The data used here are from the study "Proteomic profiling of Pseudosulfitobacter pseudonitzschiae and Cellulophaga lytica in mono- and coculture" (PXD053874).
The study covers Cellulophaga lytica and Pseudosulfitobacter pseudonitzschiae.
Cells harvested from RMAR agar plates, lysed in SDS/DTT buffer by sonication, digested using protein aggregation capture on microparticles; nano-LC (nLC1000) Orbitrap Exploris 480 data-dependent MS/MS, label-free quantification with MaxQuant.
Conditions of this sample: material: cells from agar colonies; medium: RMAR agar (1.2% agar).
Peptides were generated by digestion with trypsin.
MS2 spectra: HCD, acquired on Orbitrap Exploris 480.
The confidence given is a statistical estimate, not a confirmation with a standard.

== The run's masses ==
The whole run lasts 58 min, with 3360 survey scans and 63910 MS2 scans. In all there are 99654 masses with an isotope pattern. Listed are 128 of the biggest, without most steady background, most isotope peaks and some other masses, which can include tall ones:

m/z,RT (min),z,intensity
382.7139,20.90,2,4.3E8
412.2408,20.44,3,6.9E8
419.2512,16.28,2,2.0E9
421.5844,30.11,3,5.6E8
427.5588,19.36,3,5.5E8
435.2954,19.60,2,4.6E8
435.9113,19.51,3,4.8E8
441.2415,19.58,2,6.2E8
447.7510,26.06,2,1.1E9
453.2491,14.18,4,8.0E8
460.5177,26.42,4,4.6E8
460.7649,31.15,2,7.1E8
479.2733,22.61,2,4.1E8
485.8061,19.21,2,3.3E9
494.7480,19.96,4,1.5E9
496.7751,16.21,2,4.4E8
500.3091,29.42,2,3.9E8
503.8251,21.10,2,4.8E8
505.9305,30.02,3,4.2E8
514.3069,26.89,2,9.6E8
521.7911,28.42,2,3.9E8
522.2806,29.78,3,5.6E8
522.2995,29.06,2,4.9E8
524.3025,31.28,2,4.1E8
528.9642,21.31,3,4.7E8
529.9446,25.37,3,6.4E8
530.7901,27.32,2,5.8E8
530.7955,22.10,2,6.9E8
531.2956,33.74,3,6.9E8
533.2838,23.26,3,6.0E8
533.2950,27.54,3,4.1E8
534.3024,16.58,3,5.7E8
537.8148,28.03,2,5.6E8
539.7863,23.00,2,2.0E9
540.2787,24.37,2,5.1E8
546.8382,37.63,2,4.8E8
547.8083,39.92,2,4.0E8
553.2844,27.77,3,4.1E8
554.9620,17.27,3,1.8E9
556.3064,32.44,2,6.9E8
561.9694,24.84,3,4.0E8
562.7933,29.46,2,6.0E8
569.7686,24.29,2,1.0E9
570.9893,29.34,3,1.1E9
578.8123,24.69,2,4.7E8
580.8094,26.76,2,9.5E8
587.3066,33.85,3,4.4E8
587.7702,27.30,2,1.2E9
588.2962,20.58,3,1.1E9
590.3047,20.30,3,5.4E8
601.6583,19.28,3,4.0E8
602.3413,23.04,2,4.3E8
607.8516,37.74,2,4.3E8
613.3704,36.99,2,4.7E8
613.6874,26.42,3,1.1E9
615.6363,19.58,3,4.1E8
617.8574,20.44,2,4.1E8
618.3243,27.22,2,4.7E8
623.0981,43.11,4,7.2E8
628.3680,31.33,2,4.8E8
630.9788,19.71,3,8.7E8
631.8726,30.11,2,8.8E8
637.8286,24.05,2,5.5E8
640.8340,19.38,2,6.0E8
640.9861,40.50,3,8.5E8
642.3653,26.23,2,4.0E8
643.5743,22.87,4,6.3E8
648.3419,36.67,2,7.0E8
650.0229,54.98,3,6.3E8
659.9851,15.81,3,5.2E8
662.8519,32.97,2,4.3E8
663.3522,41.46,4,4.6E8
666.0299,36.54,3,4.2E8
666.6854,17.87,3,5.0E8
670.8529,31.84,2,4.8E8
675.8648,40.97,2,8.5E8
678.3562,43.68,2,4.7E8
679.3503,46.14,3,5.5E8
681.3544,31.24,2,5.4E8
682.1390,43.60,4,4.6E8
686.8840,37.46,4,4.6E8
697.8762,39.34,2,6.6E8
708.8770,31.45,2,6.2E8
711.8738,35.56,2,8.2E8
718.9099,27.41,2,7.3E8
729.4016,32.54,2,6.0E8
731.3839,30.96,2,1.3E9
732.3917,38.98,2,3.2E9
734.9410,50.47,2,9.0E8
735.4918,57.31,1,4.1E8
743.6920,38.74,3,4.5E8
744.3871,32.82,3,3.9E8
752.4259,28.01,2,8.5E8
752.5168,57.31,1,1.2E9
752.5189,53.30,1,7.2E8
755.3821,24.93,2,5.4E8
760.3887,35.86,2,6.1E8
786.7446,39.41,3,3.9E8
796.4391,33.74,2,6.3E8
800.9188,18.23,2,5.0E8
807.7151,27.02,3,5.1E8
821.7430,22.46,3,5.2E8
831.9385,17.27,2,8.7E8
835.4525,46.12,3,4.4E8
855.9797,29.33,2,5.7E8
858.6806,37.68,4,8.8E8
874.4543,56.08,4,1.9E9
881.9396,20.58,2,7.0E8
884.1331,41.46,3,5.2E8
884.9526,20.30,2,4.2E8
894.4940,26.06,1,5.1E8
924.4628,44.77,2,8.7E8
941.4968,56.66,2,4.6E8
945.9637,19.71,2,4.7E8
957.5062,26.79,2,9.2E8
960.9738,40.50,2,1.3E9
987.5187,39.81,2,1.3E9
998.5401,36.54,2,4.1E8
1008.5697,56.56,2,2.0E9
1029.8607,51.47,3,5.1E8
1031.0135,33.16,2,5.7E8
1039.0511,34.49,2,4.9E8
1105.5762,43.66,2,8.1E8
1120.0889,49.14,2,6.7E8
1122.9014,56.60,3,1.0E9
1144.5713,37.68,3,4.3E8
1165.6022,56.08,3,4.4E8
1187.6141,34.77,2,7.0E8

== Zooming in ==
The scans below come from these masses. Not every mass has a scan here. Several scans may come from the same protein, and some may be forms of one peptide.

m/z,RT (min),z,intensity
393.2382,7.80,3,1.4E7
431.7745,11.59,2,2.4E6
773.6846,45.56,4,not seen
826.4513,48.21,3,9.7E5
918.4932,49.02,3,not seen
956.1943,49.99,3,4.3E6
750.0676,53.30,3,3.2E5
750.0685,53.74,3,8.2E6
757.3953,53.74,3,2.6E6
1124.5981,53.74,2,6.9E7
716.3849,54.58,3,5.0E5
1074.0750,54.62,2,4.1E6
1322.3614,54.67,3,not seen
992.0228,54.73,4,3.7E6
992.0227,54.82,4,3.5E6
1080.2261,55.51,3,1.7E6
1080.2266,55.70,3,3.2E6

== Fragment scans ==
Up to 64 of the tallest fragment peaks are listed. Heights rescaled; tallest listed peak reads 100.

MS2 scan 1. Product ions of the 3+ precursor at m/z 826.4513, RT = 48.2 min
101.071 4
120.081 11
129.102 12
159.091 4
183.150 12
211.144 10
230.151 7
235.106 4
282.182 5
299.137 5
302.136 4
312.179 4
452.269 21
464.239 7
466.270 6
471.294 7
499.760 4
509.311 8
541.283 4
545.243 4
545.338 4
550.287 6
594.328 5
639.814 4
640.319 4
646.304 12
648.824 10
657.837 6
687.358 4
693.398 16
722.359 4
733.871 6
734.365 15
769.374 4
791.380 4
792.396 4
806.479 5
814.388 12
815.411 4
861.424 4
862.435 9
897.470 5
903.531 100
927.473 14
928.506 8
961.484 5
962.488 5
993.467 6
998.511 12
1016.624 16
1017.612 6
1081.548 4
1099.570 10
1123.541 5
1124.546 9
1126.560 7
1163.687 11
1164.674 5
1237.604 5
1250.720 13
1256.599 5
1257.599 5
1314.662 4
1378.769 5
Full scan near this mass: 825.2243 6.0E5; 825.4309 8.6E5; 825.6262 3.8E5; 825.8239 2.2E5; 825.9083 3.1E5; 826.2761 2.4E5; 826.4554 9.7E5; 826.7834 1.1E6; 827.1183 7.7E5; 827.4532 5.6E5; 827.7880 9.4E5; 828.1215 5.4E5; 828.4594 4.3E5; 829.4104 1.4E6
Call: TKTDEAPALATQSFLPIVQAFTK (confidence 99%)
Protein: Isocitrate dehydrogenase [NADP] (Celly_0015, F0RFA8)
Matched peaks:
- y(4), 466.270
- y(5), 594.328
- y(6), 693.398
- y(7), 806.479
- y(8), 903.531
- y(8) 2+, 452.269
- y(9), 1016.624
- y(10), 1163.687
- y(11), 1250.720
- y(12), 1378.769
- b(2), 230.151
- b(6), 646.304
- b(8), 814.388
- b(9), 927.473
- b(9) 2+, 464.239
- b(10), 998.511
- b(10) 2+, 499.760
- b(11), 1099.570
- b(11) 2+, 550.287
- b(13), 1314.662
- b(13) 2+, 657.837
- y(1)-H2O, 129.102
- b(11)-H2O, 1081.548
- b(11)-H2O 2+, 541.283
- b(13)-H2O 2+, 648.824
- b(14)-H2O 2+, 722.359
- internal LP-CO, 183.150
- internal LP, 211.144
- internal SF, 235.106
- internal PAL, 282.182
- internal PIVQA, 509.311
- Imm-Q, 101.071
- Imm-F, 120.081

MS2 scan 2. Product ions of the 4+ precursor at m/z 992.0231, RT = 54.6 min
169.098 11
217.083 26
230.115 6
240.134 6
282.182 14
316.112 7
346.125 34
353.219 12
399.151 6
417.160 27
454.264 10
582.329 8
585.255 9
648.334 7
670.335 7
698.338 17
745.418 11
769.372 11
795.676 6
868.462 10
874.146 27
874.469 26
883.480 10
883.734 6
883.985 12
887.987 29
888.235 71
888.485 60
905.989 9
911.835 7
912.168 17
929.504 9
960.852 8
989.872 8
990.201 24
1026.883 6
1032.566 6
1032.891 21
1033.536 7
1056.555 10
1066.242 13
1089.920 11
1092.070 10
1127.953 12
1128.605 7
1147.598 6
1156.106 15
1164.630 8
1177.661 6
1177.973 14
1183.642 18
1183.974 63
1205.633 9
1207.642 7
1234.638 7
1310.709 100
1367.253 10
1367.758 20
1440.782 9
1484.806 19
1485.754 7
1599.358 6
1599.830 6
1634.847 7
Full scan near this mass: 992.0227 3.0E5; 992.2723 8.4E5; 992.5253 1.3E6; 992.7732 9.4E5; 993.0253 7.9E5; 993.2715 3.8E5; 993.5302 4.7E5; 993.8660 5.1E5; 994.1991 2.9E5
Call: TDEAPALATQSFLPIVQAFTKTTGIEMETKDISLAAR (confidence 99%)
Protein: Isocitrate dehydrogenase [NADP] (Celly_0015, F0RFA8)
Matched peaks:
- y(7), 745.418
- y(11), 1234.638
- y(15), 1634.847
- y(16) 2+, 868.462
- y(19) 2+, 1056.555
- y(20) 2+, 1092.070
- y(21) 2+, 1156.106
- y(22) 2+, 1205.633
- y(24) 2+, 1310.709
- y(24) 3+, 874.146
- y(25) 2+, 1367.253
- y(25) 3+, 911.835
- y(26) 2+, 1440.782
- y(26) 3+, 960.852
- y(27) 3+, 989.872
- y(28) 3+, 1032.566
- y(29) 3+, 1066.242
- y(30) 3+, 1089.920
- y(33) 3+, 1183.642
- b(2), 217.083
- b(3), 346.125
- b(4), 417.160
- b(6), 585.255
- b(7), 698.338
- b(8), 769.372
- y(21)-NH3 2+, 1147.598
- b(4)-H2O, 399.151
- b(23)-H2O 2+, 1207.642
- internal AP, 169.098
- internal TQ, 230.115
- internal APA, 240.134
- internal PAL, 282.182
- internal APAL, 353.219
- internal PALAT, 454.264
- internal PALATQ, 582.329
- y(25) 3+ M+1, 912.168
- y(27) 3+ M+1, 990.201
- y(33) 3+ M+1, 1183.974
- y(25) 2+ M+1, 1367.758

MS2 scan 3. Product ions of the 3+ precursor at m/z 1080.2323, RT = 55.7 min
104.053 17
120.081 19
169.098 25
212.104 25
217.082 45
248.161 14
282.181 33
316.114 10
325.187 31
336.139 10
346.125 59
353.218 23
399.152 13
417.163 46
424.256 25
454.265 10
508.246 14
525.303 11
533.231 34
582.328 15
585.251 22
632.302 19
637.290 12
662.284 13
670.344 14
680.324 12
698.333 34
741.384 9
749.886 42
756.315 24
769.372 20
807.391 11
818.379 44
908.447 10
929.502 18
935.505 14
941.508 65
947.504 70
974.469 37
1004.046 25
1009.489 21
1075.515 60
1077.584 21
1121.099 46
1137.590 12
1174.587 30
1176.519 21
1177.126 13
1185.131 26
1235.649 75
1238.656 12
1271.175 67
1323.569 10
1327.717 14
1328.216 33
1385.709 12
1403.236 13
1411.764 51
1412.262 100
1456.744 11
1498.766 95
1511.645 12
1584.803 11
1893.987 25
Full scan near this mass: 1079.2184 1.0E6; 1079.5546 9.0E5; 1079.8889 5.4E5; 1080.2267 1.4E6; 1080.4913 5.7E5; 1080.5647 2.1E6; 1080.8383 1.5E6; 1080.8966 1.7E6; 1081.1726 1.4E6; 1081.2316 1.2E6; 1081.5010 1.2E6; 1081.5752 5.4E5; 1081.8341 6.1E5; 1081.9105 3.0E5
Compared with scan 2, the neutral mass is about 726.39 Da lighter. Shared peaks include scan 2's b(2), b(3), b(4), b(6), b(7) and b(8). Shifted by that mass, divided by the ion's charge: scan 2's y(11) to 508.246 (y(4) here), y(15) to 908.447 (y(8) here), y(24) 2+ to 947.504 (y(17) 2+ here), y(25) 2+ to 1004.046 (y(18) 2+ here), y(26) 2+ to 1077.584 (y(19) 2+ here).
Call: TDEAPALATQSFLPIVQAFTKTTGIEMETK (confidence 90%)
Protein: Isocitrate dehydrogenase [NADP] (Celly_0015, F0RFA8)
Matched peaks:
- y(2), 248.161
- y(4), 508.246
- y(5), 637.290
- y(7), 807.391
- y(8), 908.447
- y(9), 1009.489
- y(10), 1137.590
- y(12), 1385.709
- y(13), 1456.744
- y(14), 1584.803
- y(17), 1893.987
- y(17) 2+, 947.504
- y(18) 2+, 1004.046
- y(19) 2+, 1077.584
- y(20) 2+, 1121.099
- y(21) 2+, 1185.131
- y(22) 2+, 1235.649
- y(23) 2+, 1271.175
- y(24) 2+, 1327.717
- y(26) 2+, 1411.764
- b(2), 217.082
- b(3), 346.125
- b(4), 417.163
- b(6), 585.251
- b(7), 698.333
- b(8), 769.372
- y(26)-NH3 2+, 1403.236
- b(4)-H2O, 399.152
- b(7)-H2O, 680.324
- a(7), 670.344
- a(8), 741.384
- internal AP, 169.098
- internal PAL, 282.181
- internal DEA, 316.114
- internal APAL, 353.218
- internal PALAT, 454.265
- internal PALATQ, 582.328
- Imm-M, 104.053
- Imm-F, 120.081
- y(24) 2+ M+1, 1328.216
- y(26) 2+ M+1, 1412.262
Apparently also in the isolation window: TGTTQNQSDGWFMGMVPNLVTGVWVGGEDR/3 at m/z 1080.50, with y(5) 533.231, y(6) 632.302, y(7) 818.379, y(9) 974.469, y(10) 1075.515, y(11) 1174.587, b(12) 1323.569, y(14) 1498.766

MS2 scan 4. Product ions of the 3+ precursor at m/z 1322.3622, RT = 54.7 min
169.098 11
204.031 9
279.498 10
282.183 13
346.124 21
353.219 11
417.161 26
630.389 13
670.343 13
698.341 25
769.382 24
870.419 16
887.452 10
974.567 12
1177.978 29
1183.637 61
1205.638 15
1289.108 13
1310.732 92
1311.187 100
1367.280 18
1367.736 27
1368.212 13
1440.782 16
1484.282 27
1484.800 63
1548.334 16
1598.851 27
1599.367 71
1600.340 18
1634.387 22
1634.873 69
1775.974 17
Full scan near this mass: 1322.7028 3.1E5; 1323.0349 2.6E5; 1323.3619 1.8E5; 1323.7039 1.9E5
The same neutral mass as scan 2, in a different charge state and at about the same time. Shared peaks include that scan's b(3), b(4), b(7), b(8), y(15), y(22) 2+ and y(26) 2+.
Call: TDEAPALATQSFLPIVQAFTKTTGIEMETKDISLAAR (confidence 90%)
Protein: Isocitrate dehydrogenase [NADP] (Celly_0015, F0RFA8)
Matched peaks:
- y(6), 630.389
- y(9), 974.567
- y(15), 1634.873
- y(22) 2+, 1205.638
- y(26) 2+, 1440.782
- y(27) 2+, 1484.282
- y(28) 2+, 1548.334
- y(29) 2+, 1598.851
- y(30) 2+, 1634.387
- b(3), 346.124
- b(4), 417.161
- b(7), 698.341
- b(8), 769.382
- b(9), 870.419
- a(7), 670.343
- internal PAL, 282.183
- internal APAL, 353.219

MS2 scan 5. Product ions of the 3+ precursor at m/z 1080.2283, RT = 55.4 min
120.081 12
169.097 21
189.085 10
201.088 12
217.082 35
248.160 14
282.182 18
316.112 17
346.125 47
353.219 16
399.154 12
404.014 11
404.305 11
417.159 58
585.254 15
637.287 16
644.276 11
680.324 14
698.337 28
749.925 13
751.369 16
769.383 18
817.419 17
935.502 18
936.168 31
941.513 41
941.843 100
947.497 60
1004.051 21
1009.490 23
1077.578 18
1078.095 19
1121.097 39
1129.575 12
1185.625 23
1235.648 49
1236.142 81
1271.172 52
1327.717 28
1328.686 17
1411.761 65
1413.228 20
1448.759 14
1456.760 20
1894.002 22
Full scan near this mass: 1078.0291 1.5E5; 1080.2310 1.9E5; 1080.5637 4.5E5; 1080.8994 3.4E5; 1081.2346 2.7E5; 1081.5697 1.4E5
Same precursor as scan 3 and at about the same time. The peaks in common include that scan's y(17) 2+, y(18) 2+, y(19) 2+, y(20) 2+, y(22) 2+, y(23) 2+, y(24) 2+ and y(26) 2+.
Call: TDEAPALATQSFLPIVQAFTKTTGIEMETK (confidence 90%)
Protein: Isocitrate dehydrogenase [NADP] (Celly_0015, F0RFA8)
Matched peaks:
- y(2), 248.160
- y(5), 637.287
- y(9), 1009.490
- y(13), 1456.760
- y(17), 1894.002
- y(17) 2+, 947.497
- y(18) 2+, 1004.051
- y(19) 2+, 1077.578
- y(20) 2+, 1121.097
- y(22) 2+, 1235.648
- y(23) 2+, 1271.172
- y(24) 2+, 1327.717
- y(26) 2+, 1411.761
- b(2), 217.082
- b(3), 346.125
- b(4), 417.159
- b(6), 585.254
- b(7), 698.337
- b(8), 769.383
- b(4)-H2O, 399.154
- b(7)-H2O, 680.324
- b(8)-H2O, 751.369
- b(24)-H2O 2+, 1236.142
- a(2), 189.085
- internal AP, 169.097
- internal EA, 201.088
- internal PAL, 282.182
- internal DEA, 316.112
- internal APAL, 353.219
- Imm-F, 120.081

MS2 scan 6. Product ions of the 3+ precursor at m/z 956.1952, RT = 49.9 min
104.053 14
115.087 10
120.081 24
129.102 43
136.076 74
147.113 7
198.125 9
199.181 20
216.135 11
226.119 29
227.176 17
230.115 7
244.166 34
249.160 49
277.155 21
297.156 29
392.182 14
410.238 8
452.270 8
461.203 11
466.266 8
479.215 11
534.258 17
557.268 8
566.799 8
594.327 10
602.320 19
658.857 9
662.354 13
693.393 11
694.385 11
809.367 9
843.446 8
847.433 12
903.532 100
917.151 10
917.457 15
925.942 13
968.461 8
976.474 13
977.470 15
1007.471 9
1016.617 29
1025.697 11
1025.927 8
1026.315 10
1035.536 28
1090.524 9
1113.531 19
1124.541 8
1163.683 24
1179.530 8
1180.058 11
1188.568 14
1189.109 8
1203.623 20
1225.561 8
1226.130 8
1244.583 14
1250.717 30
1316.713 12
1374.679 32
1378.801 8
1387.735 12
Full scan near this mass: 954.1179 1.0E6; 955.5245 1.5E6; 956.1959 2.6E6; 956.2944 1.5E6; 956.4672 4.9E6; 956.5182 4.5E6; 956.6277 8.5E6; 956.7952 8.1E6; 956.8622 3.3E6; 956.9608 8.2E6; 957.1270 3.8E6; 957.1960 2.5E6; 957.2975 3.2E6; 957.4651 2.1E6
Compared with scan 1, the neutral mass is about 389.23 Da heavier. The peaks in common include scan 1's y(4), y(5), y(6), y(8), y(8) 2+, y(9), y(10) and y(11). Shifted by that mass, divided by the ion's charge: that scan's b(6) to 1035.536 (b(9) here), b(8) to 1203.623 (b(11) here), b(9) to 1316.713 (b(12) here), b(9) 2+ to 658.857 (b(12) 2+ here), b(10) to 1387.735 (b(13) here).
Call: IIYTKTDEAPALATQSFLPIVQAFTK (confidence 99%)
Protein: Isocitrate dehydrogenase [NADP] (Celly_0015, F0RFA8)
Matched peaks:
- y(1), 147.113
- y(4), 466.266
- y(5), 594.327
- y(6), 693.393
- y(8), 903.532
- y(8) 2+, 452.270
- y(9), 1016.617
- y(10), 1163.683
- y(11), 1250.717
- b(2), 227.176
- b(9), 1035.536
- b(10) 2+, 566.799
- b(11), 1203.623
- b(11) 2+, 602.320
- b(12), 1316.713
- b(12) 2+, 658.857
- b(13), 1387.735
- b(13) 2+, 694.385
- y(1)-H2O, 129.102
- b(16)-H2O 2+, 843.446
- a(2), 199.181
- internal TQ, 230.115
- internal IY-CO, 249.160
- internal IY, 277.155
- Imm-F, 120.081
- Imm-Y, 136.076

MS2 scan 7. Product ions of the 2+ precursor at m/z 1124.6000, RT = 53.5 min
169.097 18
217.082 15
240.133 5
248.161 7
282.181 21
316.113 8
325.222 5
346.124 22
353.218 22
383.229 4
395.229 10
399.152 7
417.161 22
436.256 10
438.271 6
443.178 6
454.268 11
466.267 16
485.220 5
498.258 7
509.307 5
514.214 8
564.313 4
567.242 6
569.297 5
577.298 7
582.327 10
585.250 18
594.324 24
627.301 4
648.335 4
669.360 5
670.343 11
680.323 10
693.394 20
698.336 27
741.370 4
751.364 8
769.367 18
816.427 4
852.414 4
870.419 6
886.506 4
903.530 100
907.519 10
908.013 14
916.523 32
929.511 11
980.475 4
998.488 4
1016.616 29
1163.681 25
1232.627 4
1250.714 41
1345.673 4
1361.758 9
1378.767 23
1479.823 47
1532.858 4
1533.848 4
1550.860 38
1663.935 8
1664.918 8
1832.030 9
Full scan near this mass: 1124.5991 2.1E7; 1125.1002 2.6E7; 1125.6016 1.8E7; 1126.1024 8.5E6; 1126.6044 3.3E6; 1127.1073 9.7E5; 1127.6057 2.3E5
Relative to scan 1, the neutral mass is about 229.15 Da lighter. Recurring here: scan 1's y(4), y(5), y(6), y(8), y(9), y(10), y(11) and y(12). Shifted by that mass: that scan's b(6) to 417.161 (b(4) here), b(8) to 585.250 (b(6) here), b(9) to 698.336 (b(7) here), b(10) to 769.367 (b(8) here), b(11) to 870.419 (b(9) here).
Call: TDEAPALATQSFLPIVQAFTK (confidence 99%)
Protein: Isocitrate dehydrogenase [NADP] (Celly_0015, F0RFA8)
Matched peaks:
- y(2), 248.161
- y(3), 395.229
- y(4), 466.267
- y(5), 594.324
- y(6), 693.394
- y(8), 903.530
- y(9), 1016.616
- y(10), 1163.681
- y(11), 1250.714
- y(12), 1378.767
- y(13), 1479.823
- y(14), 1550.860
- y(15), 1663.935
- y(17), 1832.030
- y(17) 2+, 916.523
- b(2), 217.082
- b(3), 346.124
- b(4), 417.161
- b(5), 514.214
- b(6), 585.250
- b(7), 698.336
- b(8), 769.367
- b(9), 870.419
- b(10), 998.488
- b(13), 1345.673
- y(5)-NH3, 577.298
- y(8)-NH3, 886.506
- y(12)-NH3, 1361.758
- y(14)-H2O, 1532.858
- y(17)-H2O 2+, 907.519
- y(17)-NH3 2+, 908.013
- b(4)-H2O, 399.152
- b(6)-H2O, 567.242
- b(7)-H2O, 680.323
- b(8)-H2O, 751.364
- b(9)-H2O, 852.414
- b(10)-H2O, 980.475
- a(7), 670.343
- internal AP, 169.097
- internal APA, 240.133
- internal PAL, 282.181
- internal DEA, 316.113
- internal APAL, 353.218
- internal PIVQ, 438.271
- internal PALAT, 454.268
- internal PIVQA, 509.307
- internal PALATQ, 582.327
- y(14)-H2O M+1, 1533.848

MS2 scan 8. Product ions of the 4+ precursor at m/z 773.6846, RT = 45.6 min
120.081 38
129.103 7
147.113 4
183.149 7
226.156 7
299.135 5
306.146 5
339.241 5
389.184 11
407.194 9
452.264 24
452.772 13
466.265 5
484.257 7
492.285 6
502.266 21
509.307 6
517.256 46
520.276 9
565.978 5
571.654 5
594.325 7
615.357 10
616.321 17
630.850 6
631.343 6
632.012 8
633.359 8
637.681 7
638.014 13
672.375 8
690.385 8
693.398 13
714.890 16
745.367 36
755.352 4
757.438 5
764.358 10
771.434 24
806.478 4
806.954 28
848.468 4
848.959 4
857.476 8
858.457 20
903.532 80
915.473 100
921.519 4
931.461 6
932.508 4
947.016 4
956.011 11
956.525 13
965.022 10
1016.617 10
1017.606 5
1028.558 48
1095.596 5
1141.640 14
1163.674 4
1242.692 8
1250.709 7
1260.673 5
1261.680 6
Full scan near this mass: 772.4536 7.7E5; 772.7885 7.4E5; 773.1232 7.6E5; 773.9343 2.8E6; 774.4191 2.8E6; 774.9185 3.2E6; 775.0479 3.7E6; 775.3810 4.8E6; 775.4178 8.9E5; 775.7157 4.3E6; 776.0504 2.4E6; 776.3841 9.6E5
Against scan 6, the neutral mass is about 225.15 Da heavier. The peaks in common include that scan's y(4), y(5), y(6), y(8), y(8) 2+, y(9), y(10) and y(11). Moved by the same mass, divided by the ion's charge: scan 6's b(9) to 1260.673 (b(11) here), b(11) 2+ to 714.890 (b(13) 2+ here), b(12) 2+ to 771.434 (b(14) 2+ here), b(13) 2+ to 806.954 (b(15) 2+ here).
Call: PKIIYTKTDEAPALATQSFLPIVQAFTK (confidence 99%)
Protein: Isocitrate dehydrogenase [NADP] (Celly_0015, F0RFA8)
Matched peaks:
- y(1), 147.113
- y(4), 466.265
- y(5), 594.325
- y(6), 693.398
- y(7), 806.478
- y(8), 903.532
- y(8) 2+, 452.264
- y(9), 1016.617
- y(10), 1163.674
- y(11), 1250.709
- b(2), 226.156
- b(3), 339.241
- b(11), 1260.673
- b(11) 2+, 630.850
- b(13) 2+, 714.890
- b(14) 2+, 771.434
- b(15) 2+, 806.954
- b(16) 2+, 857.476
- b(18) 2+, 965.022
- y(1)-H2O, 129.103
- b(16)-H2O 2+, 848.468
- b(16)-NH3 2+, 848.959
- b(18)-H2O 2+, 956.011
- internal PIVQA, 509.307
- Imm-F, 120.081
- b(11) M+1, 1261.680
Apparently also in the isolation window: SAFTLLGIEVPNRM/2 at m/z 774.42, with b(3) 306.146, b(4) 407.194, y(4) 517.256, b(5) 520.276, y(5) 616.321, b(6) 633.359, b(7) 690.385, y(6) 745.367, y(7) 858.457, y(8) 915.473, b(9) 932.508, y(9) 1028.558, y(10) 1141.640, y(11) 1242.692

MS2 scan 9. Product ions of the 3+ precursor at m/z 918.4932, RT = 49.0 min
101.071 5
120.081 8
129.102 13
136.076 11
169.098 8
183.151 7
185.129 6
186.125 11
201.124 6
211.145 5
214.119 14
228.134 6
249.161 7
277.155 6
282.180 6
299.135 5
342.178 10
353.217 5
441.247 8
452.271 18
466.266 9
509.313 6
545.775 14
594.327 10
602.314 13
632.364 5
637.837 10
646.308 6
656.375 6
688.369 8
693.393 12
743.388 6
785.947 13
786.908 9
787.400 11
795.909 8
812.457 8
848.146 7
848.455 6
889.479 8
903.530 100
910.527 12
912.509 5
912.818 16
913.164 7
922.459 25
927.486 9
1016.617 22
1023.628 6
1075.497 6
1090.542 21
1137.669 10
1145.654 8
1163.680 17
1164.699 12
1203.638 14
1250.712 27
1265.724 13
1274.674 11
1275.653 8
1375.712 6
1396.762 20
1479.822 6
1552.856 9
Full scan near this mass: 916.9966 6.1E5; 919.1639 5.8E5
Against scan 6, the neutral mass is about 113.11 Da lighter. The peaks in common include that scan's y(4), y(5), y(6), y(8), y(8) 2+, y(9), y(10) and y(11). Shifted by that mass, divided by the ion's charge: scan 6's b(11) 2+ to 545.775 (b(10) 2+ here), b(12) 2+ to 602.314 (b(11) 2+ here), b(13) 2+ to 637.837 (b(12) 2+ here).
Call: IYTKTDEAPALATQSFLPIVQAFTK (confidence 90%)
Protein: Isocitrate dehydrogenase [NADP] (Celly_0015, F0RFA8)
Matched peaks:
- y(4), 466.266
- y(5), 594.327
- y(6), 693.393
- y(8), 903.530
- y(8) 2+, 452.271
- y(9), 1016.617
- y(10), 1163.680
- y(11), 1250.712
- y(13), 1479.822
- b(2), 277.155
- b(8), 922.459
- b(10), 1090.542
- b(10) 2+, 545.775
- b(11), 1203.638
- b(11) 2+, 602.314
- b(12), 1274.674
- b(12) 2+, 637.837
- b(13), 1375.712
- b(13) 2+, 688.369
- b(15) 2+, 795.909
- y(1)-H2O, 129.102
- y(10)-H2O, 1145.654
- b(14)-H2O 2+, 743.388
- b(15)-H2O 2+, 786.908
- b(15)-NH3 2+, 787.400
- a(2), 249.161
- prec-H2O 3+, 912.509
- prec-NH3 3+, 912.818
- internal AP, 169.098
- internal LP-CO, 183.151
- internal AL, 185.129
- internal LP, 211.145
- internal VQ, 228.134
- internal PAL, 282.180
- internal APAL, 353.217
- internal PIVQAF, 656.375
- Imm-Q, 101.071
- Imm-F, 120.081
- Imm-Y, 136.076

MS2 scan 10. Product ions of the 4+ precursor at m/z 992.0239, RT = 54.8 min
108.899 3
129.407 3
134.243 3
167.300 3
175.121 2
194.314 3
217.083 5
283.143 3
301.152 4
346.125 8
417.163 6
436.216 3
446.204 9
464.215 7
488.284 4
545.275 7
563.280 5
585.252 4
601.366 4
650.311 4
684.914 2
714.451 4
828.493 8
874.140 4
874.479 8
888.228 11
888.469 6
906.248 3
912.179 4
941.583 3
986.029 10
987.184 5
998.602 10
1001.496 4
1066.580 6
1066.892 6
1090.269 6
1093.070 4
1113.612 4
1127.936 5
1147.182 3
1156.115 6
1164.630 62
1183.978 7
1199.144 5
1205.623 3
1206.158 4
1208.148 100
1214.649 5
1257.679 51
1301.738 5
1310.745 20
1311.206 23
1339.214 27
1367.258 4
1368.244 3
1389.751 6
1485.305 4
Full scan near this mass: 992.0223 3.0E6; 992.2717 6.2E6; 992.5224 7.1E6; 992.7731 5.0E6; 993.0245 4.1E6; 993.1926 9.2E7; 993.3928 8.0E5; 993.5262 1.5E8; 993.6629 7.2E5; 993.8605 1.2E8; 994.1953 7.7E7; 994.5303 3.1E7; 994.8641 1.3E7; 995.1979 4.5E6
The same neutral mass as scan 4, at another charge and at about the same time. The peaks in common include scan 4's b(3), b(4) and y(22) 2+.
Call: TDEAPALATQSFLPIVQAFTKTTGIEMETKDISLAAR (confidence 90%)
Protein: Isocitrate dehydrogenase [NADP] (Celly_0015, F0RFA8)
Matched peaks:
- y(1), 175.121
- y(21) 2+, 1156.115
- y(22) 2+, 1205.623
- y(24) 3+, 874.140
- y(25) 2+, 1367.258
- b(2), 217.083
- b(3), 346.125
- b(4), 417.163
- b(6), 585.252
- b(23)-NH3 2+, 1208.148
- internal ATQ-H2O, 283.143
- internal ATQ, 301.152
- internal TQSF, 464.215
- y(24) 3+ M+1, 874.479

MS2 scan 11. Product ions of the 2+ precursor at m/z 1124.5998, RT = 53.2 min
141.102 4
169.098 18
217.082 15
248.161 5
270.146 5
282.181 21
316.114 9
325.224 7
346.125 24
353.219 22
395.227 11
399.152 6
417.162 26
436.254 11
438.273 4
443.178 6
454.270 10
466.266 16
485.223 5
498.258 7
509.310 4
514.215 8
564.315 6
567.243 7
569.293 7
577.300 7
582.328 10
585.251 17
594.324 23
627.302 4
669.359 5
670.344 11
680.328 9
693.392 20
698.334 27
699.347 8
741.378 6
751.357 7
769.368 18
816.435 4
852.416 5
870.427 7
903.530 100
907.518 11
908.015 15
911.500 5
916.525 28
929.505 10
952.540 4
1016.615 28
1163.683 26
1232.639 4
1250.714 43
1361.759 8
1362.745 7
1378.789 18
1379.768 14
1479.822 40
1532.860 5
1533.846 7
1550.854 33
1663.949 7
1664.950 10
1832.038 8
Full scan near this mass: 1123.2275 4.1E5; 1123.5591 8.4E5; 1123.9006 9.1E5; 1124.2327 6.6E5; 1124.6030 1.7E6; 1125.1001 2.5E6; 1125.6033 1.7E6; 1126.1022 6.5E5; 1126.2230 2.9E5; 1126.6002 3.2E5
Same precursor as scan 7 and at about the same time. The peaks in common include scan 7's y(9), y(10), y(11), y(13), y(14), y(15), y(17) and y(17) 2+.
Call: TDEAPALATQSFLPIVQAFTK (confidence 99%)
Protein: Isocitrate dehydrogenase [NADP] (Celly_0015, F0RFA8)
Matched peaks:
- y(2), 248.161
- y(3), 395.227
- y(4), 466.266
- y(5), 594.324
- y(6), 693.392
- y(8), 903.530
- y(9), 1016.615
- y(10), 1163.683
- y(11), 1250.714
- y(13), 1479.822
- y(14), 1550.854
- y(15), 1663.949
- y(17), 1832.038
- y(17) 2+, 916.525
- b(2), 217.082
- b(3), 346.125
- b(4), 417.162
- b(5), 514.215
- b(6), 585.251
- b(7), 698.334
- b(8), 769.368
- b(9), 870.427
- y(5)-NH3, 577.300
- y(12)-NH3, 1361.759
- y(14)-H2O, 1532.860
- y(17)-H2O 2+, 907.518
- y(17)-NH3 2+, 908.015
- b(4)-H2O, 399.152
- b(6)-H2O, 567.243
- b(7)-H2O, 680.328
- b(8)-H2O, 751.357
- b(9)-H2O, 852.416
- a(7), 670.344
- a(8), 741.378
- internal AP-CO, 141.102
- internal AP, 169.098
- internal PAL, 282.181
- internal DEA, 316.114
- internal APAL, 353.219
- internal PIVQ, 438.273
- internal PIVQA, 509.310
- internal PALATQ, 582.328
- y(15) M+1, 1664.950

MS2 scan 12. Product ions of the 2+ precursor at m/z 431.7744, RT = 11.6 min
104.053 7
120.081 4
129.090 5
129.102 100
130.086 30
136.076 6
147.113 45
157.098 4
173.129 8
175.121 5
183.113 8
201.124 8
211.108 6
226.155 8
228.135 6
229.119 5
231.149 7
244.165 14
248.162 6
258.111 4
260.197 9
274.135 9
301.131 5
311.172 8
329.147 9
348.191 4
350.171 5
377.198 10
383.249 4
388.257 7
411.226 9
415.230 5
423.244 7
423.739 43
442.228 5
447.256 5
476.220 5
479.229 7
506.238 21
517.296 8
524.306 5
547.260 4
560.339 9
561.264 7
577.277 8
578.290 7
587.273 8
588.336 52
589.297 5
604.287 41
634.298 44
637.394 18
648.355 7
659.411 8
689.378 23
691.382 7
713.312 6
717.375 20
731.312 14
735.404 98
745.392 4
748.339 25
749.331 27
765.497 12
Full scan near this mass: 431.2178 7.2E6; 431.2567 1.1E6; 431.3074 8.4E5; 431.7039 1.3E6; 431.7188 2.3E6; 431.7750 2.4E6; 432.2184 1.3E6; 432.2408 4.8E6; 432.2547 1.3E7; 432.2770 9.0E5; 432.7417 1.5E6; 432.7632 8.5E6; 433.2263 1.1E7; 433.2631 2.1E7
Call: PKIIYTK (confidence 99%)
Protein: Isocitrate dehydrogenase [NADP] (Celly_0015, F0RFA8)
Matched peaks:
- y(1), 147.113
- y(2), 248.162
- y(3), 411.226
- y(4), 524.306
- y(5), 637.394
- y(6), 765.497
- y(6) 2+, 383.249
- b(2), 226.155
- y(1)-H2O, 129.102
- y(1)-NH3, 130.086
- Imm-Y, 136.076
Apparently also in the isolation window: LNGAEMAR/2 at m/z 431.22, with y(1) 175.121, b(2) 228.135, y(3) 377.198, y(4) 506.238, y(5) 577.277, y(6) 634.298, y(7) 748.339

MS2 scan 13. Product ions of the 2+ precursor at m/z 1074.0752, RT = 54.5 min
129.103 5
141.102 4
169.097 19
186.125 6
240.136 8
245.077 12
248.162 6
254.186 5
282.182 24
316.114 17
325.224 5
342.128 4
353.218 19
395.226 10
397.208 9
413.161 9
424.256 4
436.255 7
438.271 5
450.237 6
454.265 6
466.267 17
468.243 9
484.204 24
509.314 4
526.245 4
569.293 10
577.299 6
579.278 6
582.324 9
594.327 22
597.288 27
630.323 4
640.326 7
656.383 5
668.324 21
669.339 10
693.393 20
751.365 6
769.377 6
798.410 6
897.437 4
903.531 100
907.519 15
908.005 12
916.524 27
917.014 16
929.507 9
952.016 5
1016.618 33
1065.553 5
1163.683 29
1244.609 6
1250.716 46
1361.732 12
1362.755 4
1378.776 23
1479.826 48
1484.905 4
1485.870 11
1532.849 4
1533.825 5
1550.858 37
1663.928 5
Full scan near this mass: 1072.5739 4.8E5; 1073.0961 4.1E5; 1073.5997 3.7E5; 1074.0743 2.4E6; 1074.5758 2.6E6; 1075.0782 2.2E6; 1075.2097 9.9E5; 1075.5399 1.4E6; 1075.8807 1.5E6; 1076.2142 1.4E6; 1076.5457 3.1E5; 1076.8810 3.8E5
Compared with scan 11, the neutral mass is about 101.05 Da lighter. Shared peaks include scan 11's y(8), y(9), y(10), y(11), y(13), y(14), y(15) and y(17) 2+. Shifted by that mass: scan 11's b(3) to 245.077 (b(2) here), b(4) to 316.114 (b(3) here), b(5) to 413.161 (b(4) here), b(6) to 484.204 (b(5) here), b(7) to 597.288 (b(6) here).
Call: DEAPALATQSFLPIVQAFTK (confidence 99%)
Protein: Isocitrate dehydrogenase [NADP] (Celly_0015, F0RFA8)
Matched peaks:
- y(2), 248.162
- y(3), 395.226
- y(4), 466.267
- y(5), 594.327
- y(6), 693.393
- y(8), 903.531
- y(9), 1016.618
- y(10), 1163.683
- y(11), 1250.716
- y(12), 1378.776
- y(13), 1479.826
- y(14), 1550.858
- y(15), 1663.928
- y(17) 2+, 916.524
- b(2), 245.077
- b(3), 316.114
- b(4), 413.161
- b(5), 484.204
- b(6), 597.288
- b(7), 668.324
- b(8), 769.377
- b(9), 897.437
- b(12), 1244.609
- y(1)-H2O, 129.103
- y(5)-NH3, 577.299
- y(12)-NH3, 1361.732
- y(14)-H2O, 1532.849
- y(14)-NH3, 1533.825
- y(17)-H2O 2+, 907.519
- y(17)-NH3 2+, 908.005
- b(6)-H2O, 579.278
- b(8)-H2O, 751.365
- a(6), 569.293
- prec-NH3 2+, 1065.553
- internal AP-CO, 141.102
- internal AP, 169.097
- internal APA, 240.136
- internal PAL, 282.182
- internal APAL, 353.218
- internal PIVQ, 438.271
- internal PALAT, 454.265
- internal PALATQ, 582.324

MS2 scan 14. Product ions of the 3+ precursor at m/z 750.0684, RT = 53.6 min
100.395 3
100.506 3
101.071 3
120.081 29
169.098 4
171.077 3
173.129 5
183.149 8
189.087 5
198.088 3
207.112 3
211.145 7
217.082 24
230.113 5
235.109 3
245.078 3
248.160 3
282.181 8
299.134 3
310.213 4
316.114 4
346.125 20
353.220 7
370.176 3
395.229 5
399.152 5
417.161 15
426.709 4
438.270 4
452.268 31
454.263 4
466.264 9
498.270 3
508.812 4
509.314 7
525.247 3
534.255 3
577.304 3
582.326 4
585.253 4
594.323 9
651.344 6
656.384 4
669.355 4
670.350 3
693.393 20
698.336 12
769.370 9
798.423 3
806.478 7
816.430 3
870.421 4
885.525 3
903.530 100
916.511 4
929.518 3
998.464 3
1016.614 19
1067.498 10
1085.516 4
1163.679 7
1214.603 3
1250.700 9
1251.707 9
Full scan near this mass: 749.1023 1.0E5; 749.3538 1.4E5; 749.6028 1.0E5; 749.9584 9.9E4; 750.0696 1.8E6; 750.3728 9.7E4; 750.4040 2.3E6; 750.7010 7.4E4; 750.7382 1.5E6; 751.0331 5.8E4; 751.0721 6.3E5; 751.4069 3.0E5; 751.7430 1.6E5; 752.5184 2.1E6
Same neutral mass as scan 11, in a different charge state and at about the same time. Recurring here: that scan's y(4), y(5), y(6), y(8), y(9), y(10), y(11) and y(17) 2+.
Call: TDEAPALATQSFLPIVQAFTK (confidence 99%)
Protein: Isocitrate dehydrogenase [NADP] (Celly_0015, F0RFA8)
Matched peaks:
- y(2), 248.160
- y(3), 395.229
- y(4), 466.264
- y(5), 594.323
- y(6), 693.393
- y(7), 806.478
- y(8), 903.530
- y(8) 2+, 452.268
- y(9), 1016.614
- y(9) 2+, 508.812
- y(10), 1163.679
- y(11), 1250.700
- y(17) 2+, 916.511
- b(2), 217.082
- b(3), 346.125
- b(4), 417.161
- b(6), 585.253
- b(7), 698.336
- b(8), 769.370
- b(9), 870.421
- b(10), 998.464
- b(11), 1085.516
- y(5)-NH3, 577.304
- y(8)-H2O, 885.525
- b(4)-H2O, 399.152
- b(11)-H2O, 1067.498
- a(2), 189.087
- internal AP, 169.098
- internal LP-CO, 183.149
- internal SF-CO, 207.112
- internal LP, 211.145
- internal TQ, 230.113
- internal SF, 235.109
- internal DE, 245.078
- internal PAL, 282.181
- internal PIV, 310.213
- internal DEA, 316.114
- internal APAL, 353.220
- internal PIVQ, 438.270
- internal PALAT, 454.263
- internal PALATQ, 582.326
- Imm-Q, 101.071
- Imm-F, 120.081
- y(11) M+1, 1251.707

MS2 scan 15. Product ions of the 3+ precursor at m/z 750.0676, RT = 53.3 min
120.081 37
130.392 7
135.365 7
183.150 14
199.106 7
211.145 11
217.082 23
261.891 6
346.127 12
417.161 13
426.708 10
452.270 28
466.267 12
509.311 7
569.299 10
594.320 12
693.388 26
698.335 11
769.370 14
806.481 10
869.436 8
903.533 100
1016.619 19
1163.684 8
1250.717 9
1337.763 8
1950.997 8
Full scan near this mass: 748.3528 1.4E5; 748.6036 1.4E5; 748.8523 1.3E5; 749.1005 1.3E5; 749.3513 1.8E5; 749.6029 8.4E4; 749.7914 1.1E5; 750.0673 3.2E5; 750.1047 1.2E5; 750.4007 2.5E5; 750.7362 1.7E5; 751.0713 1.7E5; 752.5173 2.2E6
The same precursor as scan 14 and at about the same time. Shared peaks include scan 14's y(5), y(6), y(7), y(8), y(8) 2+, y(9), y(10) and y(11).
Call: TDEAPALATQSFLPIVQAFTK (confidence 99%)
Protein: Isocitrate dehydrogenase [NADP] (Celly_0015, F0RFA8)
Matched peaks:
- y(4), 466.267
- y(5), 594.320
- y(6), 693.388
- y(7), 806.481
- y(8), 903.533
- y(8) 2+, 452.270
- y(9), 1016.619
- y(10), 1163.684
- y(11), 1250.717
- b(2), 217.082
- b(3), 346.127
- b(4), 417.161
- b(7), 698.335
- b(8), 769.370
- internal LP-CO, 183.150
- internal LP, 211.145
- internal PIVQA, 509.311
- Imm-F, 120.081

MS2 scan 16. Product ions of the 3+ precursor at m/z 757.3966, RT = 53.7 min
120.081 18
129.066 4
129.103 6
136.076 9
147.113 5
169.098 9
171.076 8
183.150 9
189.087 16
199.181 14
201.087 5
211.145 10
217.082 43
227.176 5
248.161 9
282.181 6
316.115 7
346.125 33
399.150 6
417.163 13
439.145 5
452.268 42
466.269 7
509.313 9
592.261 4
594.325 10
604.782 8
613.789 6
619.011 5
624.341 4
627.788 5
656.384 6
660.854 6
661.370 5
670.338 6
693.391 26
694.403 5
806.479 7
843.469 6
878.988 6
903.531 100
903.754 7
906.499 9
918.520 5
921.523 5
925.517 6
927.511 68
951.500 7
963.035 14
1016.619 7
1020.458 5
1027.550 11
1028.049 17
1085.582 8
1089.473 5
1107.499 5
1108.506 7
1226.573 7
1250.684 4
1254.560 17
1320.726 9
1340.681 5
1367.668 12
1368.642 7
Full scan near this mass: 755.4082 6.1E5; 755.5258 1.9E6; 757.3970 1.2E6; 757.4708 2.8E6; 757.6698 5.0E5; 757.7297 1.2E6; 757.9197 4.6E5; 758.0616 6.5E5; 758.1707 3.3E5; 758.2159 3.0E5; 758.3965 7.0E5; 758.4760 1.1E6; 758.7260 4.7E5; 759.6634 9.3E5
Call: no peptide assigned

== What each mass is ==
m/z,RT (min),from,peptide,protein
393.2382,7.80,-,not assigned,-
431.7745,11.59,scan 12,PKIIYTK,Isocitrate dehydrogenase [NADP] (F0RFA8)
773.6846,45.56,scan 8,PKIIYTKTDEAPALATQSFLPIVQAFTK,Isocitrate dehydrogenase [NADP] (F0RFA8)
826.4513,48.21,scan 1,TKTDEAPALATQSFLPIVQAFTK,Isocitrate dehydrogenase [NADP] (F0RFA8)
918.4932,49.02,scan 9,IYTKTDEAPALATQSFLPIVQAFTK,Isocitrate dehydrogenase [NADP] (F0RFA8)
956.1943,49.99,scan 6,IIYTKTDEAPALATQSFLPIVQAFTK,Isocitrate dehydrogenase [NADP] (F0RFA8)
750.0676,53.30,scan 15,TDEAPALATQSFLPIVQAFTK,Isocitrate dehydrogenase [NADP] (F0RFA8)
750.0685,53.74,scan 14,TDEAPALATQSFLPIVQAFTK,Isocitrate dehydrogenase [NADP] (F0RFA8)
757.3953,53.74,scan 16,not assigned,-
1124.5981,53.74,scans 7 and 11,TDEAPALATQSFLPIVQAFTK,Isocitrate dehydrogenase [NADP] (F0RFA8)
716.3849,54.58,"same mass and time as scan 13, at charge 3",DEAPALATQSFLPIVQAFTK,Isocitrate dehydrogenase [NADP] (F0RFA8)
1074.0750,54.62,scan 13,DEAPALATQSFLPIVQAFTK,Isocitrate dehydrogenase [NADP] (F0RFA8)
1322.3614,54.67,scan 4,TDEAPALATQSFLPIVQAFTKTTGIEMETKDISLAAR,Isocitrate dehydrogenase [NADP] (F0RFA8)
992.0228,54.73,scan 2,TDEAPALATQSFLPIVQAFTKTTGIEMETKDISLAAR,Isocitrate dehydrogenase [NADP] (F0RFA8)
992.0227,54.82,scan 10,TDEAPALATQSFLPIVQAFTKTTGIEMETKDISLAAR,Isocitrate dehydrogenase [NADP] (F0RFA8)
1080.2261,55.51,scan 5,TDEAPALATQSFLPIVQAFTKTTGIEMETK,Isocitrate dehydrogenase [NADP] (F0RFA8)
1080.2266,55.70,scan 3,TDEAPALATQSFLPIVQAFTKTTGIEMETK,Isocitrate dehydrogenase [NADP] (F0RFA8)

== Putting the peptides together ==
- Scans 1, 2, 3, 4, 5, 6, 7, 8, 9, 10, 11, 12, 13, 14 and 15: 9 peptides of Isocitrate dehydrogenase [NADP] (Celly_0015, F0RFA8). These scans cover residues 2-45 of its 736 residues.